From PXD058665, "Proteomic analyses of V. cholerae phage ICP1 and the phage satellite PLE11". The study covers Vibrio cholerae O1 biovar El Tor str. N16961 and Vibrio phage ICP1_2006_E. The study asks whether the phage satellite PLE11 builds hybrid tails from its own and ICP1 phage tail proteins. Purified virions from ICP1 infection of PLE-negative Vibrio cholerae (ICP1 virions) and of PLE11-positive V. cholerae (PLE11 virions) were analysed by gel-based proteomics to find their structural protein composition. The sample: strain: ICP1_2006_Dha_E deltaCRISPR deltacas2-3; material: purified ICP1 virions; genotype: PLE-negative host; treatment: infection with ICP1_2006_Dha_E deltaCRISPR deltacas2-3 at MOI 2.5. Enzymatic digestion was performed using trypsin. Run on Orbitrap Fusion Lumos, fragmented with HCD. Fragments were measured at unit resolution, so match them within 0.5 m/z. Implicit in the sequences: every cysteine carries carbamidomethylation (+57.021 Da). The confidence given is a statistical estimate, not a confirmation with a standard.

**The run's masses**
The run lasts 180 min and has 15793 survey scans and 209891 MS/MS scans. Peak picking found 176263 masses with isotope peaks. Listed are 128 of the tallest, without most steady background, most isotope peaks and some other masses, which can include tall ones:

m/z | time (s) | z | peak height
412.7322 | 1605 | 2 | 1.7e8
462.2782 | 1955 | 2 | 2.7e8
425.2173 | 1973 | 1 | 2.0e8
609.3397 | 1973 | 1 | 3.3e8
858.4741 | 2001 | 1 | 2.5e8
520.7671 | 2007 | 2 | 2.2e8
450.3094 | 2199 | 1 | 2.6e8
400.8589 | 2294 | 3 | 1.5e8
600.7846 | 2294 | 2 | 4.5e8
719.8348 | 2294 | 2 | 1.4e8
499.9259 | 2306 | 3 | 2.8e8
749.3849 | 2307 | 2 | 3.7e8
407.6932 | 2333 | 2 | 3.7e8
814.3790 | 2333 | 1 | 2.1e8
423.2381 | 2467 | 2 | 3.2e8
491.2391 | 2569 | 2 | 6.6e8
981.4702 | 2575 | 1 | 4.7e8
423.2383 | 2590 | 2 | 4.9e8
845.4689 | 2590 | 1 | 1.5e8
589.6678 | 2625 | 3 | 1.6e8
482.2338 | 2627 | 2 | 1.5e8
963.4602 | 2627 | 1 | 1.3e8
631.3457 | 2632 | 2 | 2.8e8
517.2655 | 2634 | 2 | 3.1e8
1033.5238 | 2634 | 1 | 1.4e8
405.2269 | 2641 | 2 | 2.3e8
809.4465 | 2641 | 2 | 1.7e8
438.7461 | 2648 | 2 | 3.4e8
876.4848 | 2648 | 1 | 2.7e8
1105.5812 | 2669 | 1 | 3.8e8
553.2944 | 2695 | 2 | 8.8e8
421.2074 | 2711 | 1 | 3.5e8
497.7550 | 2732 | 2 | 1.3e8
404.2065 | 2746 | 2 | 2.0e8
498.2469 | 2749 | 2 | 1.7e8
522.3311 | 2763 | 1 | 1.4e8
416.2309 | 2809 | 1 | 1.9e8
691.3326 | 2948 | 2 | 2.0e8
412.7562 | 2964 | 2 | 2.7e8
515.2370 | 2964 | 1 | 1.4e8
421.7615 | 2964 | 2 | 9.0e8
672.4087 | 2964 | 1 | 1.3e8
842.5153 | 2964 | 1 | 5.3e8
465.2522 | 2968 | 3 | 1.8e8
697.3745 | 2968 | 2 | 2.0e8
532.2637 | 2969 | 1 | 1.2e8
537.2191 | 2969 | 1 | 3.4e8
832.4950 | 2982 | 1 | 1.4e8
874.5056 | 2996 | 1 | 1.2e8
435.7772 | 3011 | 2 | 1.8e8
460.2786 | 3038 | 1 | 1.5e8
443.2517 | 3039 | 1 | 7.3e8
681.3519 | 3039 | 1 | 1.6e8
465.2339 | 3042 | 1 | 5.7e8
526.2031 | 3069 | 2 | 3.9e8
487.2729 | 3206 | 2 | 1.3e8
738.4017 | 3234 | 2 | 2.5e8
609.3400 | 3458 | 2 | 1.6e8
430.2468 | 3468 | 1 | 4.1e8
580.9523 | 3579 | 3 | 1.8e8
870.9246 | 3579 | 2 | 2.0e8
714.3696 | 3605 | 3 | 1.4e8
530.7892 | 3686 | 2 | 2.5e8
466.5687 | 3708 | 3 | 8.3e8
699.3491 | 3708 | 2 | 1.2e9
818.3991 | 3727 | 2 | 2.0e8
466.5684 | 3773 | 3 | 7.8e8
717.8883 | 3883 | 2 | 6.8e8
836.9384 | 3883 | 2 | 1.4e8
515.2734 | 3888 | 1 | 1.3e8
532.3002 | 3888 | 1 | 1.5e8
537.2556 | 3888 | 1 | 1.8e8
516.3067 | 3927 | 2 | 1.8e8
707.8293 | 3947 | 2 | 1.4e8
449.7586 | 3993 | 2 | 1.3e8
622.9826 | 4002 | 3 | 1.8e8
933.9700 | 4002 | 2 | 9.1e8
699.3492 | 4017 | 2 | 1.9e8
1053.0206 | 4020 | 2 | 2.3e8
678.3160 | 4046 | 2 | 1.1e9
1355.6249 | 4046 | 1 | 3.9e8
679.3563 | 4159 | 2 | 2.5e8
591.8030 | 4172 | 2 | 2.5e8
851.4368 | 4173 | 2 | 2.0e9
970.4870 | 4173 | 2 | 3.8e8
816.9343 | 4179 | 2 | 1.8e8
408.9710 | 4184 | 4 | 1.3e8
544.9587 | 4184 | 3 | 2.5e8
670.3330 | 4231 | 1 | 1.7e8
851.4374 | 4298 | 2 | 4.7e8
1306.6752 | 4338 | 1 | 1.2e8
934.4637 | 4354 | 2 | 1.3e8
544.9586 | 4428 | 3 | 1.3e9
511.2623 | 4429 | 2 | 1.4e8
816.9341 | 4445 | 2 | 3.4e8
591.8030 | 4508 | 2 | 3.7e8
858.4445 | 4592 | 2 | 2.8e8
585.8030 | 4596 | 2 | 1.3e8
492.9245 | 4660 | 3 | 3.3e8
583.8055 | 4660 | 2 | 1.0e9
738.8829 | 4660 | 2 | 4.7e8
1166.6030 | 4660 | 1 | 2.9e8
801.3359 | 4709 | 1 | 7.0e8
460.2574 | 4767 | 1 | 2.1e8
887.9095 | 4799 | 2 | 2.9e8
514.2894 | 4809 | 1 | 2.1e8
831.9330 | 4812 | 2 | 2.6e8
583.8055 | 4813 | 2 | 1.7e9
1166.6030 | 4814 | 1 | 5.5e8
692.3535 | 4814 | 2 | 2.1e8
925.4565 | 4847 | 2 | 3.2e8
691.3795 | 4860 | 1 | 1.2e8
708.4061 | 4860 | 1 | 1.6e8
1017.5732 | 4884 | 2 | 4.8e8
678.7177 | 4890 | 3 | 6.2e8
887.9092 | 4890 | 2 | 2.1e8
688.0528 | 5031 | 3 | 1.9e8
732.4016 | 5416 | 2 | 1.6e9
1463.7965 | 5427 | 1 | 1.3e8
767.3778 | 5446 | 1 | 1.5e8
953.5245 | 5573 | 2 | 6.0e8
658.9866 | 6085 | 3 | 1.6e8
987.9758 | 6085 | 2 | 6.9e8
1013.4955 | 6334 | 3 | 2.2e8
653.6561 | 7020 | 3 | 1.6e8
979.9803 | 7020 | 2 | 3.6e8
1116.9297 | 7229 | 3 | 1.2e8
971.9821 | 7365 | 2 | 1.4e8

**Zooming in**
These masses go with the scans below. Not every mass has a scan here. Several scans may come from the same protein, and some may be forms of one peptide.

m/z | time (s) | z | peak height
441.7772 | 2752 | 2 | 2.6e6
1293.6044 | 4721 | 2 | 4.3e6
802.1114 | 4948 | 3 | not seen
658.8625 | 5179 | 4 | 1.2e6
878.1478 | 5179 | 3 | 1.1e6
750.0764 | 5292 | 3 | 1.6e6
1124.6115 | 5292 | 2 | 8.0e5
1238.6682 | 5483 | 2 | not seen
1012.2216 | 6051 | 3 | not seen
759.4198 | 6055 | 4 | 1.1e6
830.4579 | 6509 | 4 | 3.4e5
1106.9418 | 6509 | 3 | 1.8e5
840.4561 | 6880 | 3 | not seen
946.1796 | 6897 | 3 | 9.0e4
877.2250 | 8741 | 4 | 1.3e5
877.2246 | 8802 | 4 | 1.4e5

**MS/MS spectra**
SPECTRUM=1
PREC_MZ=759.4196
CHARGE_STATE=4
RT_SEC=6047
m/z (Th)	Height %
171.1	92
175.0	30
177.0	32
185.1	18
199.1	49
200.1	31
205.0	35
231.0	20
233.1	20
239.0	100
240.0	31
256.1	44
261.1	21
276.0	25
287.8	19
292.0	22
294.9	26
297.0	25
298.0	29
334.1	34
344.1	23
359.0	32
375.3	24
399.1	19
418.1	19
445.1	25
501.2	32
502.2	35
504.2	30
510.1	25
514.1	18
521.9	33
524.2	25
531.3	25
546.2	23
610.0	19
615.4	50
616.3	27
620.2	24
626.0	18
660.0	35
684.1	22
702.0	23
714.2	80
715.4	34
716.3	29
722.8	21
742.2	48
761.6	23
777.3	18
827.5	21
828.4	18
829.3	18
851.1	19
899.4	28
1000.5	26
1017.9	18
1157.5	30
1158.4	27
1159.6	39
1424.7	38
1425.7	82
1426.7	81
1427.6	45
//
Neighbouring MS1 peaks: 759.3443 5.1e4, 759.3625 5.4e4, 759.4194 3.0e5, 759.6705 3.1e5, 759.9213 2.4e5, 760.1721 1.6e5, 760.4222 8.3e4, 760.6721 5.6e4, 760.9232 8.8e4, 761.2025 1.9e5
Likeliest peptide: VVGFIDDQQFGEFKPAVGTTALVNVVKR, probability 0.90
Source protein: Uncharacterized protein ORF123 (ORF123, F1D1E6, Vibrio phage ICP1)
Fragment annotation:
175.0: y1
501.2: y4
615.4: y5
714.2: y6
827.5: y7
1157.5: y11
1424.7: y14
777.3: y15(2+)
199.1: b2
256.1: b3
171.1: a2
715.4: y6+i
1158.4: y11+i

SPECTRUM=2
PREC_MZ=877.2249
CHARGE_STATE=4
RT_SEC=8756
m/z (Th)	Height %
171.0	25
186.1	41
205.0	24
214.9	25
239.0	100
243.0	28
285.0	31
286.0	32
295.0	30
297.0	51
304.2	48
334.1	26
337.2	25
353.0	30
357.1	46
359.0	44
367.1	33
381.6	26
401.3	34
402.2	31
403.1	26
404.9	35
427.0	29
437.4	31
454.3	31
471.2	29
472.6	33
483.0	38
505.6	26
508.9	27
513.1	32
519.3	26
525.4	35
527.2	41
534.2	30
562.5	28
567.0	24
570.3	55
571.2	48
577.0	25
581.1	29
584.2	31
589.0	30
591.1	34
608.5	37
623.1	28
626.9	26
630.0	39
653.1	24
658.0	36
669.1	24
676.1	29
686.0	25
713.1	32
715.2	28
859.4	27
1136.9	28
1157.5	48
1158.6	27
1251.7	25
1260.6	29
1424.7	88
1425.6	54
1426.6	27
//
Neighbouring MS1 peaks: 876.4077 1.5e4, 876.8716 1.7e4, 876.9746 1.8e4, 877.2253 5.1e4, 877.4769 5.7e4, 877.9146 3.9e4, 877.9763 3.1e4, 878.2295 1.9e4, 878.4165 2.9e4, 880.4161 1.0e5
Likeliest peptide: ADVANVVGFIDDQQFGEFKPAVGTTALVNVVKR picked at isotope +1, probability 0.25 or ADVANVVGFIDDQQFGEFKPAVGTTALVNVVKR(cit), probability 0.05 or none of these, probability 0.70
The extra dalton could be deamidation or an isotope peak.
Source protein: Uncharacterized protein ORF123 (ORF123, F1D1E6, Vibrio phage ICP1), if the peptide is right
Fragment annotation, taking the likeliest candidate:
1157.5: y11
1424.7: y14
713.1: y14(2+)
1260.6: y23(2+)
286.0: b3
357.1: b4
471.2: b5
570.3: b6
669.1: b7
285.0: y2-H2O
1158.6: y11+i
1425.6: y14+i

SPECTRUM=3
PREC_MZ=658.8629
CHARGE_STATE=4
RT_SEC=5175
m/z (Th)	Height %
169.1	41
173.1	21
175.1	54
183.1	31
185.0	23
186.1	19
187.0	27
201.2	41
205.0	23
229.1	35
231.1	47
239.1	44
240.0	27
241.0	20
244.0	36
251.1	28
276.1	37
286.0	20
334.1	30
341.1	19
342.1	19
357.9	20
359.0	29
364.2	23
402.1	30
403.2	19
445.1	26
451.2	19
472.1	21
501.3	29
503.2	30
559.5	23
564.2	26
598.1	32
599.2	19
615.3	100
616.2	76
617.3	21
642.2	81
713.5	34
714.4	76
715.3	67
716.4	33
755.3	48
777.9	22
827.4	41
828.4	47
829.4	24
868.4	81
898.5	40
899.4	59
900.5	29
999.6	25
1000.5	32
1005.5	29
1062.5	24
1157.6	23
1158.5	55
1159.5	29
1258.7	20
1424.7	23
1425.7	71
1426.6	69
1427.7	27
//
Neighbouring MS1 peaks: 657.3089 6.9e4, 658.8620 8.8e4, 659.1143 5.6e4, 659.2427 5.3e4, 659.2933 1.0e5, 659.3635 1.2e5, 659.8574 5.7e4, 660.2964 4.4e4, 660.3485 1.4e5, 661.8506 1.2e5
Compared with scan 1, the neutral mass is about 402.23 Da lighter. Shared peaks include that scan's y1, y4, y5, y6, y7, y11 and y14.
Likeliest peptide: IDDQQFGEFKPAVGTTALVNVVKR, probability 0.99
Source protein: Uncharacterized protein ORF123 (ORF123, F1D1E6, Vibrio phage ICP1)
Fragment annotation:
175.1: y1
402.1: y3
501.3: y4
251.1: y4(2+)
615.3: y5
714.4: y6
357.9: y6(2+)
827.4: y7
898.5: y8
999.6: y9
1157.6: y11
1424.7: y14
229.1: b2
472.1: b4
868.4: b16(2+)
286.0: y2-NH3
1062.5: b9-H2O
201.2: a2

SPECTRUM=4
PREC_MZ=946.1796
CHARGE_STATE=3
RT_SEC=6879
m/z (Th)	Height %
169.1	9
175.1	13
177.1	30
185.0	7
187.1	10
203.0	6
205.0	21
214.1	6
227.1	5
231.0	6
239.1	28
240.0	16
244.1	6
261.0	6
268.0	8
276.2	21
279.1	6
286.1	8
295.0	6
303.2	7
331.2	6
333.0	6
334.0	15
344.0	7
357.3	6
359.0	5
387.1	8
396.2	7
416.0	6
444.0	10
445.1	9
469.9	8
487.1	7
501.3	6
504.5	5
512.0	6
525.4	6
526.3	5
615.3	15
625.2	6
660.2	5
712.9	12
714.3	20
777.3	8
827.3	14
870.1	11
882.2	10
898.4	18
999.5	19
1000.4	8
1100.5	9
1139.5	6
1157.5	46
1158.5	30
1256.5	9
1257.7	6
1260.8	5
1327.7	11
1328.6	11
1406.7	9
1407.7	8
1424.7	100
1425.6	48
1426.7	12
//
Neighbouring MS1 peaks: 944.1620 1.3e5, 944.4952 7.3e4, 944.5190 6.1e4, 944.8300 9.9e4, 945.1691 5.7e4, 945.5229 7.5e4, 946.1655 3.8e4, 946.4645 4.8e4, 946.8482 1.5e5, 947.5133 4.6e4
Compared with scan 1, the neutral mass is about 198.13 Da lighter. The peaks in common include that scan's y1, y4, y5, y6, y7, y11, y14 and y15(2+).
Likeliest peptide: GFIDDQQFGEFKPAVGTTALVNVVKR, probability 0.99
Source protein: Uncharacterized protein ORF123 (ORF123, F1D1E6, Vibrio phage ICP1)
Fragment annotation:
175.1: y1
501.3: y4
615.3: y5
714.3: y6
827.3: y7
898.4: y8
999.5: y9
1100.5: y10
1157.5: y11
1327.7: y13
1424.7: y14
712.9: y14(2+)
777.3: y15(2+)
205.0: b2
504.5: b9(2+)
286.1: y2-NH3
1139.5: y11-H2O
177.1: a2
1256.5: y12 or a11
1000.4: y9+i
1158.5: y11+i
1328.6: y13+i
1425.6: y14+i

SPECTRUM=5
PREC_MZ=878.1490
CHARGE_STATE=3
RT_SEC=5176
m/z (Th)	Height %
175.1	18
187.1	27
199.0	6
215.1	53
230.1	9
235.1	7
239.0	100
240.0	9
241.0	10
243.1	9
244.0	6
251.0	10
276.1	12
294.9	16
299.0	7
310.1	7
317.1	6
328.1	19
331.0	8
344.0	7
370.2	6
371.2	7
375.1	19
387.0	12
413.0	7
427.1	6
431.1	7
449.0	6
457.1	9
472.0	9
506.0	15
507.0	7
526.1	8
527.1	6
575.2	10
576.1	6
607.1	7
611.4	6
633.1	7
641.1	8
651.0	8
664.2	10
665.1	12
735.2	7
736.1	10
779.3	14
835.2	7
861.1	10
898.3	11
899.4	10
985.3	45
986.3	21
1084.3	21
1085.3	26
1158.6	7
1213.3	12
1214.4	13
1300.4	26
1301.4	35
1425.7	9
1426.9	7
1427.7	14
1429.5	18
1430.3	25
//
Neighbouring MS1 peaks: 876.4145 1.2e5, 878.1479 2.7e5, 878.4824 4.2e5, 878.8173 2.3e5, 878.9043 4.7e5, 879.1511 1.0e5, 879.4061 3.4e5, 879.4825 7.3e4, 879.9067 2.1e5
Likeliest peptide: no confident match

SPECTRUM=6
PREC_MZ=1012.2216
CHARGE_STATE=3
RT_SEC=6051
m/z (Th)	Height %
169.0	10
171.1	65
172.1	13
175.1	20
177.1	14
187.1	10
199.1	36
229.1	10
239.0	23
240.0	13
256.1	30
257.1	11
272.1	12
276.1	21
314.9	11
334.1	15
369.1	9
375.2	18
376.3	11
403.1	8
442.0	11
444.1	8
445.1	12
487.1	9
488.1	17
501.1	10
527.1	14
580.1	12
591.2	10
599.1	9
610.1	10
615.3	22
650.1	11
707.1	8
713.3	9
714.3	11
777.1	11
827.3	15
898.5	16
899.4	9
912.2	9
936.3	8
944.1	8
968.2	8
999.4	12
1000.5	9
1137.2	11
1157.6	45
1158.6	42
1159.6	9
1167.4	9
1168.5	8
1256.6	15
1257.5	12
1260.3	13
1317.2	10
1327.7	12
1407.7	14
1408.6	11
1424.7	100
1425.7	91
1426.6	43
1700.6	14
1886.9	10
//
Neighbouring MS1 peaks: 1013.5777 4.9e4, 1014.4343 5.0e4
The same neutral mass as scan 1, in a different charge state and at about the same time. Recurring here: scan 1's y1, y4, y5, y6, y7, y11, y14 and y15(2+).
Likeliest peptide: VVGFIDDQQFGEFKPAVGTTALVNVVKR, probability 0.99
Source protein: Uncharacterized protein ORF123 (ORF123, F1D1E6, Vibrio phage ICP1)
Fragment annotation:
175.1: y1
501.1: y4
615.3: y5
714.3: y6
827.3: y7
898.5: y8
999.4: y9
1157.6: y11
1256.6: y12
1327.7: y13
1424.7: y14
713.3: y14(2+)
777.1: y15(2+)
1260.3: y23(2+)
199.1: b2
256.1: b3
403.1: b4
968.2: b18(2+)
1407.7: y14-NH3
171.1: a2
375.2: a4
1317.2: b25(2+) or y24(2+)
899.4: y8+i
1000.5: y9+i
1257.5: y12+i
1408.6: y14-NH3+i
1425.7: y14+i

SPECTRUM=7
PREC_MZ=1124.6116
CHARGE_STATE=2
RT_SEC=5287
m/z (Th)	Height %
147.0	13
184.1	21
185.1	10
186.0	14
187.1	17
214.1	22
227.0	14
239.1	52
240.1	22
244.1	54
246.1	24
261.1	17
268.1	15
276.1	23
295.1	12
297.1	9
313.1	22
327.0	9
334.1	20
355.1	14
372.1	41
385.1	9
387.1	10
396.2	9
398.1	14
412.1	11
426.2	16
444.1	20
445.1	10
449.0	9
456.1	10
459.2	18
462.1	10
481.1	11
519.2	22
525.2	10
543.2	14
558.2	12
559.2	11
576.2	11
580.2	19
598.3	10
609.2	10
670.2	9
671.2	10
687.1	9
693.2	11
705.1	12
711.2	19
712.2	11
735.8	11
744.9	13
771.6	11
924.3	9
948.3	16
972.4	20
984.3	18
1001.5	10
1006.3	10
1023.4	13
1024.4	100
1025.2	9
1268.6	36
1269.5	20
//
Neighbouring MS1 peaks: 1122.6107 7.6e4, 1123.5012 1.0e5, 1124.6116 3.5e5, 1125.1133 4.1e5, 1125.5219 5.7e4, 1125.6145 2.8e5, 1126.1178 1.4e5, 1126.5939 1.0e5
Likeliest peptide: DQQFGEFKPAVGTTALVNVVK, probability 0.99
Source protein: Uncharacterized protein ORF123 (ORF123, F1D1E6, Vibrio phage ICP1)
Fragment annotation:
147.0: y1
246.1: y2
459.2: y4
671.2: y6
1001.5: y10
1268.6: y13
244.1: b2
372.1: b3
519.2: b4
576.2: b5
705.1: b6
227.0: b2-NH3
355.1: b3-NH3
687.1: b6-H2O
558.2: b5-H2O or y5
1269.5: y13+i

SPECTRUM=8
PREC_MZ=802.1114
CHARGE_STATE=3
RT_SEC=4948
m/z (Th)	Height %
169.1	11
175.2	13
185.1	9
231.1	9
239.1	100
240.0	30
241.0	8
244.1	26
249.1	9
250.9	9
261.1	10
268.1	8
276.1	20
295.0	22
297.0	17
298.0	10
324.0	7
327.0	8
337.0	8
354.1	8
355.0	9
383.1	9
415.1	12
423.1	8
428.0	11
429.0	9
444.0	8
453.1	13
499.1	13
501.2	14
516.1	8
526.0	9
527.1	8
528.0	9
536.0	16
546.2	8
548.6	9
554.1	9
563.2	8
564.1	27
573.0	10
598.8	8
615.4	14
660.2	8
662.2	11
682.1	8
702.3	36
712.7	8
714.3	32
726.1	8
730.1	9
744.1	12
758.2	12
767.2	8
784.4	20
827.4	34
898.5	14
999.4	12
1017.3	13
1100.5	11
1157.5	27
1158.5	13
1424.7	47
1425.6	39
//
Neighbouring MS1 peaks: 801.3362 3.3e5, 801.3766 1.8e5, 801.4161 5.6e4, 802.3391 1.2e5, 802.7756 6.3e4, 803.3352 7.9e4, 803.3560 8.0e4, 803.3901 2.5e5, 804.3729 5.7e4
Against scan 7, the neutral mass is about 156.10 Da heavier. The peaks in common include scan 7's b2. Moved by the same mass: scan 7's y6 to 827.4 (y7 here), y10 to 1157.5 (y11 here), y13 to 1424.7 (y14 here).
Likeliest peptide: DQQFGEFKPAVGTTALVNVVKR, probability 0.99
Source protein: Uncharacterized protein ORF123 (ORF123, F1D1E6, Vibrio phage ICP1)
Fragment annotation:
175.2: y1
501.2: y4
714.3: y6
827.4: y7
898.5: y8
999.4: y9
1100.5: y10
1157.5: y11
1424.7: y14
712.7: y14(2+)
1017.3: y19(2+)
244.1: b2
744.1: b21(3+)
354.1: b3-H2O
355.0: b3-NH3
615.4: y5 or b11-H2O(2+)
1158.5: y11+i
1425.6: y14+i

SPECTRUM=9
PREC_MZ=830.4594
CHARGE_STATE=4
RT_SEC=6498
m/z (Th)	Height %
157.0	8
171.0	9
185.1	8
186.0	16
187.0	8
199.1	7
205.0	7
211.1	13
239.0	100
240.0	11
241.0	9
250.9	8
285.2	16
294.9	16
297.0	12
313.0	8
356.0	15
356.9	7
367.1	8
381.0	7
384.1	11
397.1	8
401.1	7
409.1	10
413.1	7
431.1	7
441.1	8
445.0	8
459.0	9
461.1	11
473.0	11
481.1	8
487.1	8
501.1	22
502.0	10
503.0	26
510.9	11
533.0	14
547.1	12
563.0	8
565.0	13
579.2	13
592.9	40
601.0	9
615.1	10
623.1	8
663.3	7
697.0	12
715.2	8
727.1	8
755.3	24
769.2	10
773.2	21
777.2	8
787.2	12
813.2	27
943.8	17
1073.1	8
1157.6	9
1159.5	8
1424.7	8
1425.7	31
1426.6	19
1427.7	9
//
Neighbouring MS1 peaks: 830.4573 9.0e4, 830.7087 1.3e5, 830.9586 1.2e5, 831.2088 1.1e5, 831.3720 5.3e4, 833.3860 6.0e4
Relative to scan 1, the neutral mass is about 284.16 Da heavier. Recurring here: scan 1's y11, y14 and y15(2+).
Likeliest peptide: VANVVGFIDDQQFGEFKPAVGTTALVNVVKR, probability 0.90
Source protein: Uncharacterized protein ORF123 (ORF123, F1D1E6, Vibrio phage ICP1)
Fragment annotation:
1157.6: y11
1424.7: y14
777.2: y15(2+)
943.8: y18(2+)
171.0: b2
285.2: b3
384.1: b4
157.0: y1-H2O
367.1: b4-NH3

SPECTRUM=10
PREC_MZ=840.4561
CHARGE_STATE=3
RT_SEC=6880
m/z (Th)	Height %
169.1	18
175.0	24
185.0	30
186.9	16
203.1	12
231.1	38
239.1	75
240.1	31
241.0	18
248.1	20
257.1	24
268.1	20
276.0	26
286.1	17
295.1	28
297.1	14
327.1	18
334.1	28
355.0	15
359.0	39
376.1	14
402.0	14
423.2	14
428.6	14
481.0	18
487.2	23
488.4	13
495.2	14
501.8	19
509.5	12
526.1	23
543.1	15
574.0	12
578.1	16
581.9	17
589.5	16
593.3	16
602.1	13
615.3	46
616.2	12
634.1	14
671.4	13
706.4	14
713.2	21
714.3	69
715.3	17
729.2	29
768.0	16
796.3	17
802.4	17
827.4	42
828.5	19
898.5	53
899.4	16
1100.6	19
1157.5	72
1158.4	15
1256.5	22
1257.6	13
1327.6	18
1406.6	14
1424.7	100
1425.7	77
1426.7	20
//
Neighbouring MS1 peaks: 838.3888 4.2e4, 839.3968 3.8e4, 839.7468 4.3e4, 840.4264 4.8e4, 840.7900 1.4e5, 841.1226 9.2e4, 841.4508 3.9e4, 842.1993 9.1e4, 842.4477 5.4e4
Against scan 3, the neutral mass is about 113.08 Da lighter. Shared peaks include scan 3's y1, y3, y5, y6, y7, y8, y11 and y14. Shifted by that mass: scan 3's b4 to 359.0 (b3 here).
Likeliest peptide: DDQQFGEFKPAVGTTALVNVVKR, probability 0.99
Source protein: Uncharacterized protein ORF123 (ORF123, F1D1E6, Vibrio phage ICP1)
Fragment annotation:
175.0: y1
402.0: y3
615.3: y5
714.3: y6
827.4: y7
898.5: y8
1100.6: y10
1157.5: y11
1256.5: y12
1327.6: y13
1424.7: y14
713.2: y14(2+)
231.1: b2
359.0: b3
487.2: b4
634.1: b5
286.1: y2-NH3
768.0: y15-H2O(2+)
616.2: y5+i
715.3: y6+i
828.5: y7+i
899.4: y8+i
1158.4: y11+i
1257.6: y12+i
1425.7: y14+i

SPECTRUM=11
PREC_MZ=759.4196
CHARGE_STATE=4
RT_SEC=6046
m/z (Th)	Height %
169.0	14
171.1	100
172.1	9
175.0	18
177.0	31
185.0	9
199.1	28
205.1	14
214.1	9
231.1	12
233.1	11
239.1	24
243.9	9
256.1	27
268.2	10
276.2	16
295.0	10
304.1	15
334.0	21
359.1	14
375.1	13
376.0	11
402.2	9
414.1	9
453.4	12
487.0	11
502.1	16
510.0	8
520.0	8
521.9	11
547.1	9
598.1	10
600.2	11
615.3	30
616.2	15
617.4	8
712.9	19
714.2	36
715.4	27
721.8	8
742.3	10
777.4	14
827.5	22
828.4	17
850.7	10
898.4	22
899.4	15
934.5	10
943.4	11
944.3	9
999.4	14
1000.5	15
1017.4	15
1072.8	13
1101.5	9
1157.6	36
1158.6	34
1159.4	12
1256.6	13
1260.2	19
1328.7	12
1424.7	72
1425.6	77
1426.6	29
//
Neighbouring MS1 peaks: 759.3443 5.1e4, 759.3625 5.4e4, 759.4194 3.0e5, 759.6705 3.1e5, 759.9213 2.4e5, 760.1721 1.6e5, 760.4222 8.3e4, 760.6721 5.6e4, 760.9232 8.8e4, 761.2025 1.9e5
The same precursor as scan 1 and at about the same time. The peaks in common include that scan's b3, y1, y5, y6, y7, y11, y14 and y15(2+).
Likeliest peptide: VVGFIDDQQFGEFKPAVGTTALVNVVKR, probability 0.99
Source protein: Uncharacterized protein ORF123 (ORF123, F1D1E6, Vibrio phage ICP1)
Fragment annotation:
175.0: y1
402.2: y3
615.3: y5
714.2: y6
827.5: y7
898.4: y8
1157.6: y11
1256.6: y12
1424.7: y14
712.9: y14(2+)
777.4: y15(2+)
850.7: y16(2+)
943.4: y18(2+)
1260.2: y23(2+)
199.1: b2
256.1: b3
934.5: y18-H2O(2+)
171.1: a2
616.2: y5+i
899.4: y8+i
1425.6: y14+i

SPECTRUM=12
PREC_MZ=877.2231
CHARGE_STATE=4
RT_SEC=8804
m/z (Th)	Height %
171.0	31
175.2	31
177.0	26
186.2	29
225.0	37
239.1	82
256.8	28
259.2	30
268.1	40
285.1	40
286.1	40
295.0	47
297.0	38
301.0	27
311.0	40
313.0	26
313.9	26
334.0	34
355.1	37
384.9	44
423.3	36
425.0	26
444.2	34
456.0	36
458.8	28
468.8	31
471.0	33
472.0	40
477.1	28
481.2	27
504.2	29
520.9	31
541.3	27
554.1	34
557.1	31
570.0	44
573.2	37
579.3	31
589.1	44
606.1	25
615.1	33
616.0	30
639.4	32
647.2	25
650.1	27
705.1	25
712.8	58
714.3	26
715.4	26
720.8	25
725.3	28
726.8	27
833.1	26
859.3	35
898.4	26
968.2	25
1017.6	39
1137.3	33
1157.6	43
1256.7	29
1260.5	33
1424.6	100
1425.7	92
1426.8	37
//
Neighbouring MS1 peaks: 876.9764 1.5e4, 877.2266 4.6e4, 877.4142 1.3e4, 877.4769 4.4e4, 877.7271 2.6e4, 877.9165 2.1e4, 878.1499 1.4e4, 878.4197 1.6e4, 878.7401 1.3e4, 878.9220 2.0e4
Likeliest peptide: ADVANVVGFIDDQQFGEFKPAVGTTALVNVVKR picked at isotope +1, probability 0.70 or ADVANVVGFIDDQ(deam)QFGEFKPAVGTTALVNVVKR, probability 0.05 or ADVANVVGFIDDQQ(deam)FGEFKPAVGTTALVNVVKR, probability 0.05 or none of these, probability 0.20
Source protein: Uncharacterized protein ORF123 (ORF123, F1D1E6, Vibrio phage ICP1)
Fragment annotation, taking the likeliest candidate:
175.2: y1
615.1: y5
714.3: y6
898.4: y8
1157.6: y11
579.3: y11(2+)
1256.7: y12
1424.6: y14
712.8: y14(2+)
1017.6: y19(2+)
1260.5: y23(2+)
286.1: b3
471.0: b5
570.0: b6
285.1: y2-H2O
1425.7: y14+i

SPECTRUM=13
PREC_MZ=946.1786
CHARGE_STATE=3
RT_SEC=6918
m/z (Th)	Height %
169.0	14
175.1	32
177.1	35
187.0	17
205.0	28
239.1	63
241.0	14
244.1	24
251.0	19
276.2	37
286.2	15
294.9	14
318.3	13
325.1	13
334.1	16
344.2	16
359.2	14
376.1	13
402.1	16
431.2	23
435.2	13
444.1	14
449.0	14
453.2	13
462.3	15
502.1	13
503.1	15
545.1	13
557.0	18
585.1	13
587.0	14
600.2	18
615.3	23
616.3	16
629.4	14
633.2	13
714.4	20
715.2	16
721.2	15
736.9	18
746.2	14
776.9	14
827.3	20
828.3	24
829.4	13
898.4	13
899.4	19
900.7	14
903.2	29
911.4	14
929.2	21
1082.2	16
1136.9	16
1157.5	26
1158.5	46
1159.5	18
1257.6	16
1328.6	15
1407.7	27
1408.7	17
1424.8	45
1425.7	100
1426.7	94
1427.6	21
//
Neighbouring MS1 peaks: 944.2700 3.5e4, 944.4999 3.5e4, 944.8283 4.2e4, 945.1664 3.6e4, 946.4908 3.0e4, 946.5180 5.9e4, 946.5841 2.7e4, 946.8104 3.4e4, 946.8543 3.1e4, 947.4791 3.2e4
Same precursor as scan 4. Recurring here: scan 4's y1, y5, y6, y7, y8, y11, y14 and y15(2+).
Likeliest peptide: GFIDDQQFGEFKPAVGTTALVNVVKR, probability 0.90
Source protein: Uncharacterized protein ORF123 (ORF123, F1D1E6, Vibrio phage ICP1)
Fragment annotation:
175.1: y1
402.1: y3
615.3: y5
714.4: y6
827.3: y7
898.4: y8
1157.5: y11
1424.8: y14
776.9: y15(2+)
721.2: y20(3+)
205.0: b2
318.3: b3
286.2: y2-NH3
187.0: b2-H2O
177.1: a2

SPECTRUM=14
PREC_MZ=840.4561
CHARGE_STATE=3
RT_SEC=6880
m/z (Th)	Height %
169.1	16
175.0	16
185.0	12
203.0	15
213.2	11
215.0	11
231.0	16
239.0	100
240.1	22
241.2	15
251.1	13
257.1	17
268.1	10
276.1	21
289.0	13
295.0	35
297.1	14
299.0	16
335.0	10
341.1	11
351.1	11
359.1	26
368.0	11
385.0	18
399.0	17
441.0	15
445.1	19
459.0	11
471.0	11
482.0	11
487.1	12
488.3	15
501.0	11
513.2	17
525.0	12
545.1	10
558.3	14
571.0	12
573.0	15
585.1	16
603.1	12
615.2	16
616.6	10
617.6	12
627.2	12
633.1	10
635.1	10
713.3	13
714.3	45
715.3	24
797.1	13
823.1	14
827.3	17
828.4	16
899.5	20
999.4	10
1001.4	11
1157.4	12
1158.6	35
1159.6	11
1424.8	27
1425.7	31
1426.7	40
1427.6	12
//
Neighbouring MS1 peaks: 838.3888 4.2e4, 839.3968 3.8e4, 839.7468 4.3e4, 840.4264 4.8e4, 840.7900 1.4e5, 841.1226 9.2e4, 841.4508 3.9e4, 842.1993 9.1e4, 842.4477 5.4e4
Same precursor as scan 10 and at about the same time. Shared peaks include that scan's b2, b3, b4, y1, y5, y6, y14 and y14(2+).
Likeliest peptide: DDQQFGEFKPAVGTTALVNVVKR, probability 0.99
Source protein: Uncharacterized protein ORF123 (ORF123, F1D1E6, Vibrio phage ICP1)
Fragment annotation:
175.0: y1
251.1: y4(2+)
615.2: y5
714.3: y6
999.4: y9
1424.8: y14
713.3: y14(2+)
231.0: b2
359.1: b3
487.1: b4
341.1: b3-H2O
203.0: a2
715.3: y6+i

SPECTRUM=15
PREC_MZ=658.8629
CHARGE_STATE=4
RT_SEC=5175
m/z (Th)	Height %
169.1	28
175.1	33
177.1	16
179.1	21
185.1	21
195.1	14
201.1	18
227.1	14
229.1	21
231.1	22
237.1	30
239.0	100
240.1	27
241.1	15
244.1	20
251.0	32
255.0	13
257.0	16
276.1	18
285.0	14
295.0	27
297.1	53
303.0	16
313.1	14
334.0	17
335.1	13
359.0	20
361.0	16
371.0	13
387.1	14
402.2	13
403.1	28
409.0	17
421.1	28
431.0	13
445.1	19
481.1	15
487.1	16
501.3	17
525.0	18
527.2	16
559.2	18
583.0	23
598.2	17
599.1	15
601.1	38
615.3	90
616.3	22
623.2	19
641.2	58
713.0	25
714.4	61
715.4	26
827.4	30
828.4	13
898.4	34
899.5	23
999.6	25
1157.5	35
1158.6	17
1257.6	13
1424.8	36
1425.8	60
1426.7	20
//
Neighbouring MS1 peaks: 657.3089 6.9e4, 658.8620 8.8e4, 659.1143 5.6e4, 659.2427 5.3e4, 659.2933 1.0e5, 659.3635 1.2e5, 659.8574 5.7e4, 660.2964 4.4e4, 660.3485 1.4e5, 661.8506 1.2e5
The same precursor as scan 3 and at about the same time. Shared peaks include that scan's y4(2+), y5, y6, y7, y8, y9, y11 and y14.
Likeliest peptide: IDDQQFGEFKPAVGTTALVNVVKR, probability 0.99
Source protein: Uncharacterized protein ORF123 (ORF123, F1D1E6, Vibrio phage ICP1)
Fragment annotation:
175.1: y1
303.0: y2
402.2: y3
501.3: y4
251.0: y4(2+)
615.3: y5
714.4: y6
827.4: y7
898.4: y8
999.6: y9
1157.5: y11
1424.8: y14
713.0: y14(2+)
229.1: b2
285.0: y2-H2O
598.2: y5-NH3
583.0: b5-NH3
201.1: a2
616.3: y5+i
715.4: y6+i
828.4: y7+i
899.5: y8+i
1158.6: y11+i

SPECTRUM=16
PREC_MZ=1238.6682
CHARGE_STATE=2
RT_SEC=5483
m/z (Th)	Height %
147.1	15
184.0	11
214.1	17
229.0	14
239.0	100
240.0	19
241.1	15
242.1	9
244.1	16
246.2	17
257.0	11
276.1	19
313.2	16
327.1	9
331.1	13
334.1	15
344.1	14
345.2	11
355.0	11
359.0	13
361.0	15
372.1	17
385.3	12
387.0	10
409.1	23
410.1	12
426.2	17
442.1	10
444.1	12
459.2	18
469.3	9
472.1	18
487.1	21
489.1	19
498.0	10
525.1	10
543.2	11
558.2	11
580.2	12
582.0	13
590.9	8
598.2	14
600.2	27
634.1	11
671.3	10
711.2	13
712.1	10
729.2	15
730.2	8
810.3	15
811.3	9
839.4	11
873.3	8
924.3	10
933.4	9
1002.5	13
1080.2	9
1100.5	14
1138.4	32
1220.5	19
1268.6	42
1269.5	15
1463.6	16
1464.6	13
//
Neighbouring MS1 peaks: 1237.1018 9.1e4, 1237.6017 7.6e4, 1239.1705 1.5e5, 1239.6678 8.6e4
Relative to scan 3, the neutral mass is about 156.10 Da lighter. Shared peaks include scan 3's b2 and b4. Moved by the same mass: that scan's y3 to 246.2 (y2 here), y4 to 345.2 (y3 here), y5 to 459.2 (y4 here), y6 to 558.2 (y5 here), y7 to 671.3 (y6 here).
Likeliest peptide: IDDQQFGEFKPAVGTTALVNVVK, probability 0.99
Source protein: Uncharacterized protein ORF123 (ORF123, F1D1E6, Vibrio phage ICP1)
Fragment annotation:
147.1: y1
246.2: y2
345.2: y3
459.2: y4
558.2: y5
671.3: y6
1100.5: y11
1268.6: y13
229.0: b2
344.1: b3
472.1: b4
600.2: b5
933.4: b8
1080.2: b9
327.1: y3-H2O
442.1: y4-NH3
729.2: b6-H2O
444.1: a4
1269.5: y13+i

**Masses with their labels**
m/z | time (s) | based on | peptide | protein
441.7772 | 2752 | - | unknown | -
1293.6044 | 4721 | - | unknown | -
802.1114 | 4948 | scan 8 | DQQFGEFKPAVGTTALVNVVKR | ORF123
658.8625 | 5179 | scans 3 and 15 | IDDQQFGEFKPAVGTTALVNVVKR | ORF123
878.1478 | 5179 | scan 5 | unknown | -
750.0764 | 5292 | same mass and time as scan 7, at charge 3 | DQQFGEFKPAVGTTALVNVVK | ORF123
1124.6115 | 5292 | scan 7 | DQQFGEFKPAVGTTALVNVVK | ORF123
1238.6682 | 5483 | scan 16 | IDDQQFGEFKPAVGTTALVNVVK | ORF123
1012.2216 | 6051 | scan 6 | VVGFIDDQQFGEFKPAVGTTALVNVVKR | ORF123
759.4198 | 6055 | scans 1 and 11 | VVGFIDDQQFGEFKPAVGTTALVNVVKR | ORF123
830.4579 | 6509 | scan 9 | VANVVGFIDDQQFGEFKPAVGTTALVNVVKR | ORF123
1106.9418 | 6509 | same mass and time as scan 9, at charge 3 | VANVVGFIDDQQFGEFKPAVGTTALVNVVKR | ORF123
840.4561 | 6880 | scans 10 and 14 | DDQQFGEFKPAVGTTALVNVVKR | ORF123
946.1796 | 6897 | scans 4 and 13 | GFIDDQQFGEFKPAVGTTALVNVVKR | ORF123
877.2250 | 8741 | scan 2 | ADVANVVGFIDDQQFGEFKPAVGTTALVNVVKR picked at isotope +1 (only a guess) | ORF123, if the peptide is right
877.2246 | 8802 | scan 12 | ADVANVVGFIDDQQFGEFKPAVGTTALVNVVKR picked at isotope +1 (modification uncertain) | ORF123

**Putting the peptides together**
- Scans 1, 3, 4, 6, 7, 8, 9, 10, 11, 12, 13, 14, 15 and 16: 9 peptides of Uncharacterized protein ORF123 (ORF123, F1D1E6, Vibrio phage ICP1). These scans cover residues 47-79 of its 127 residues. Scan 2 may belong here too.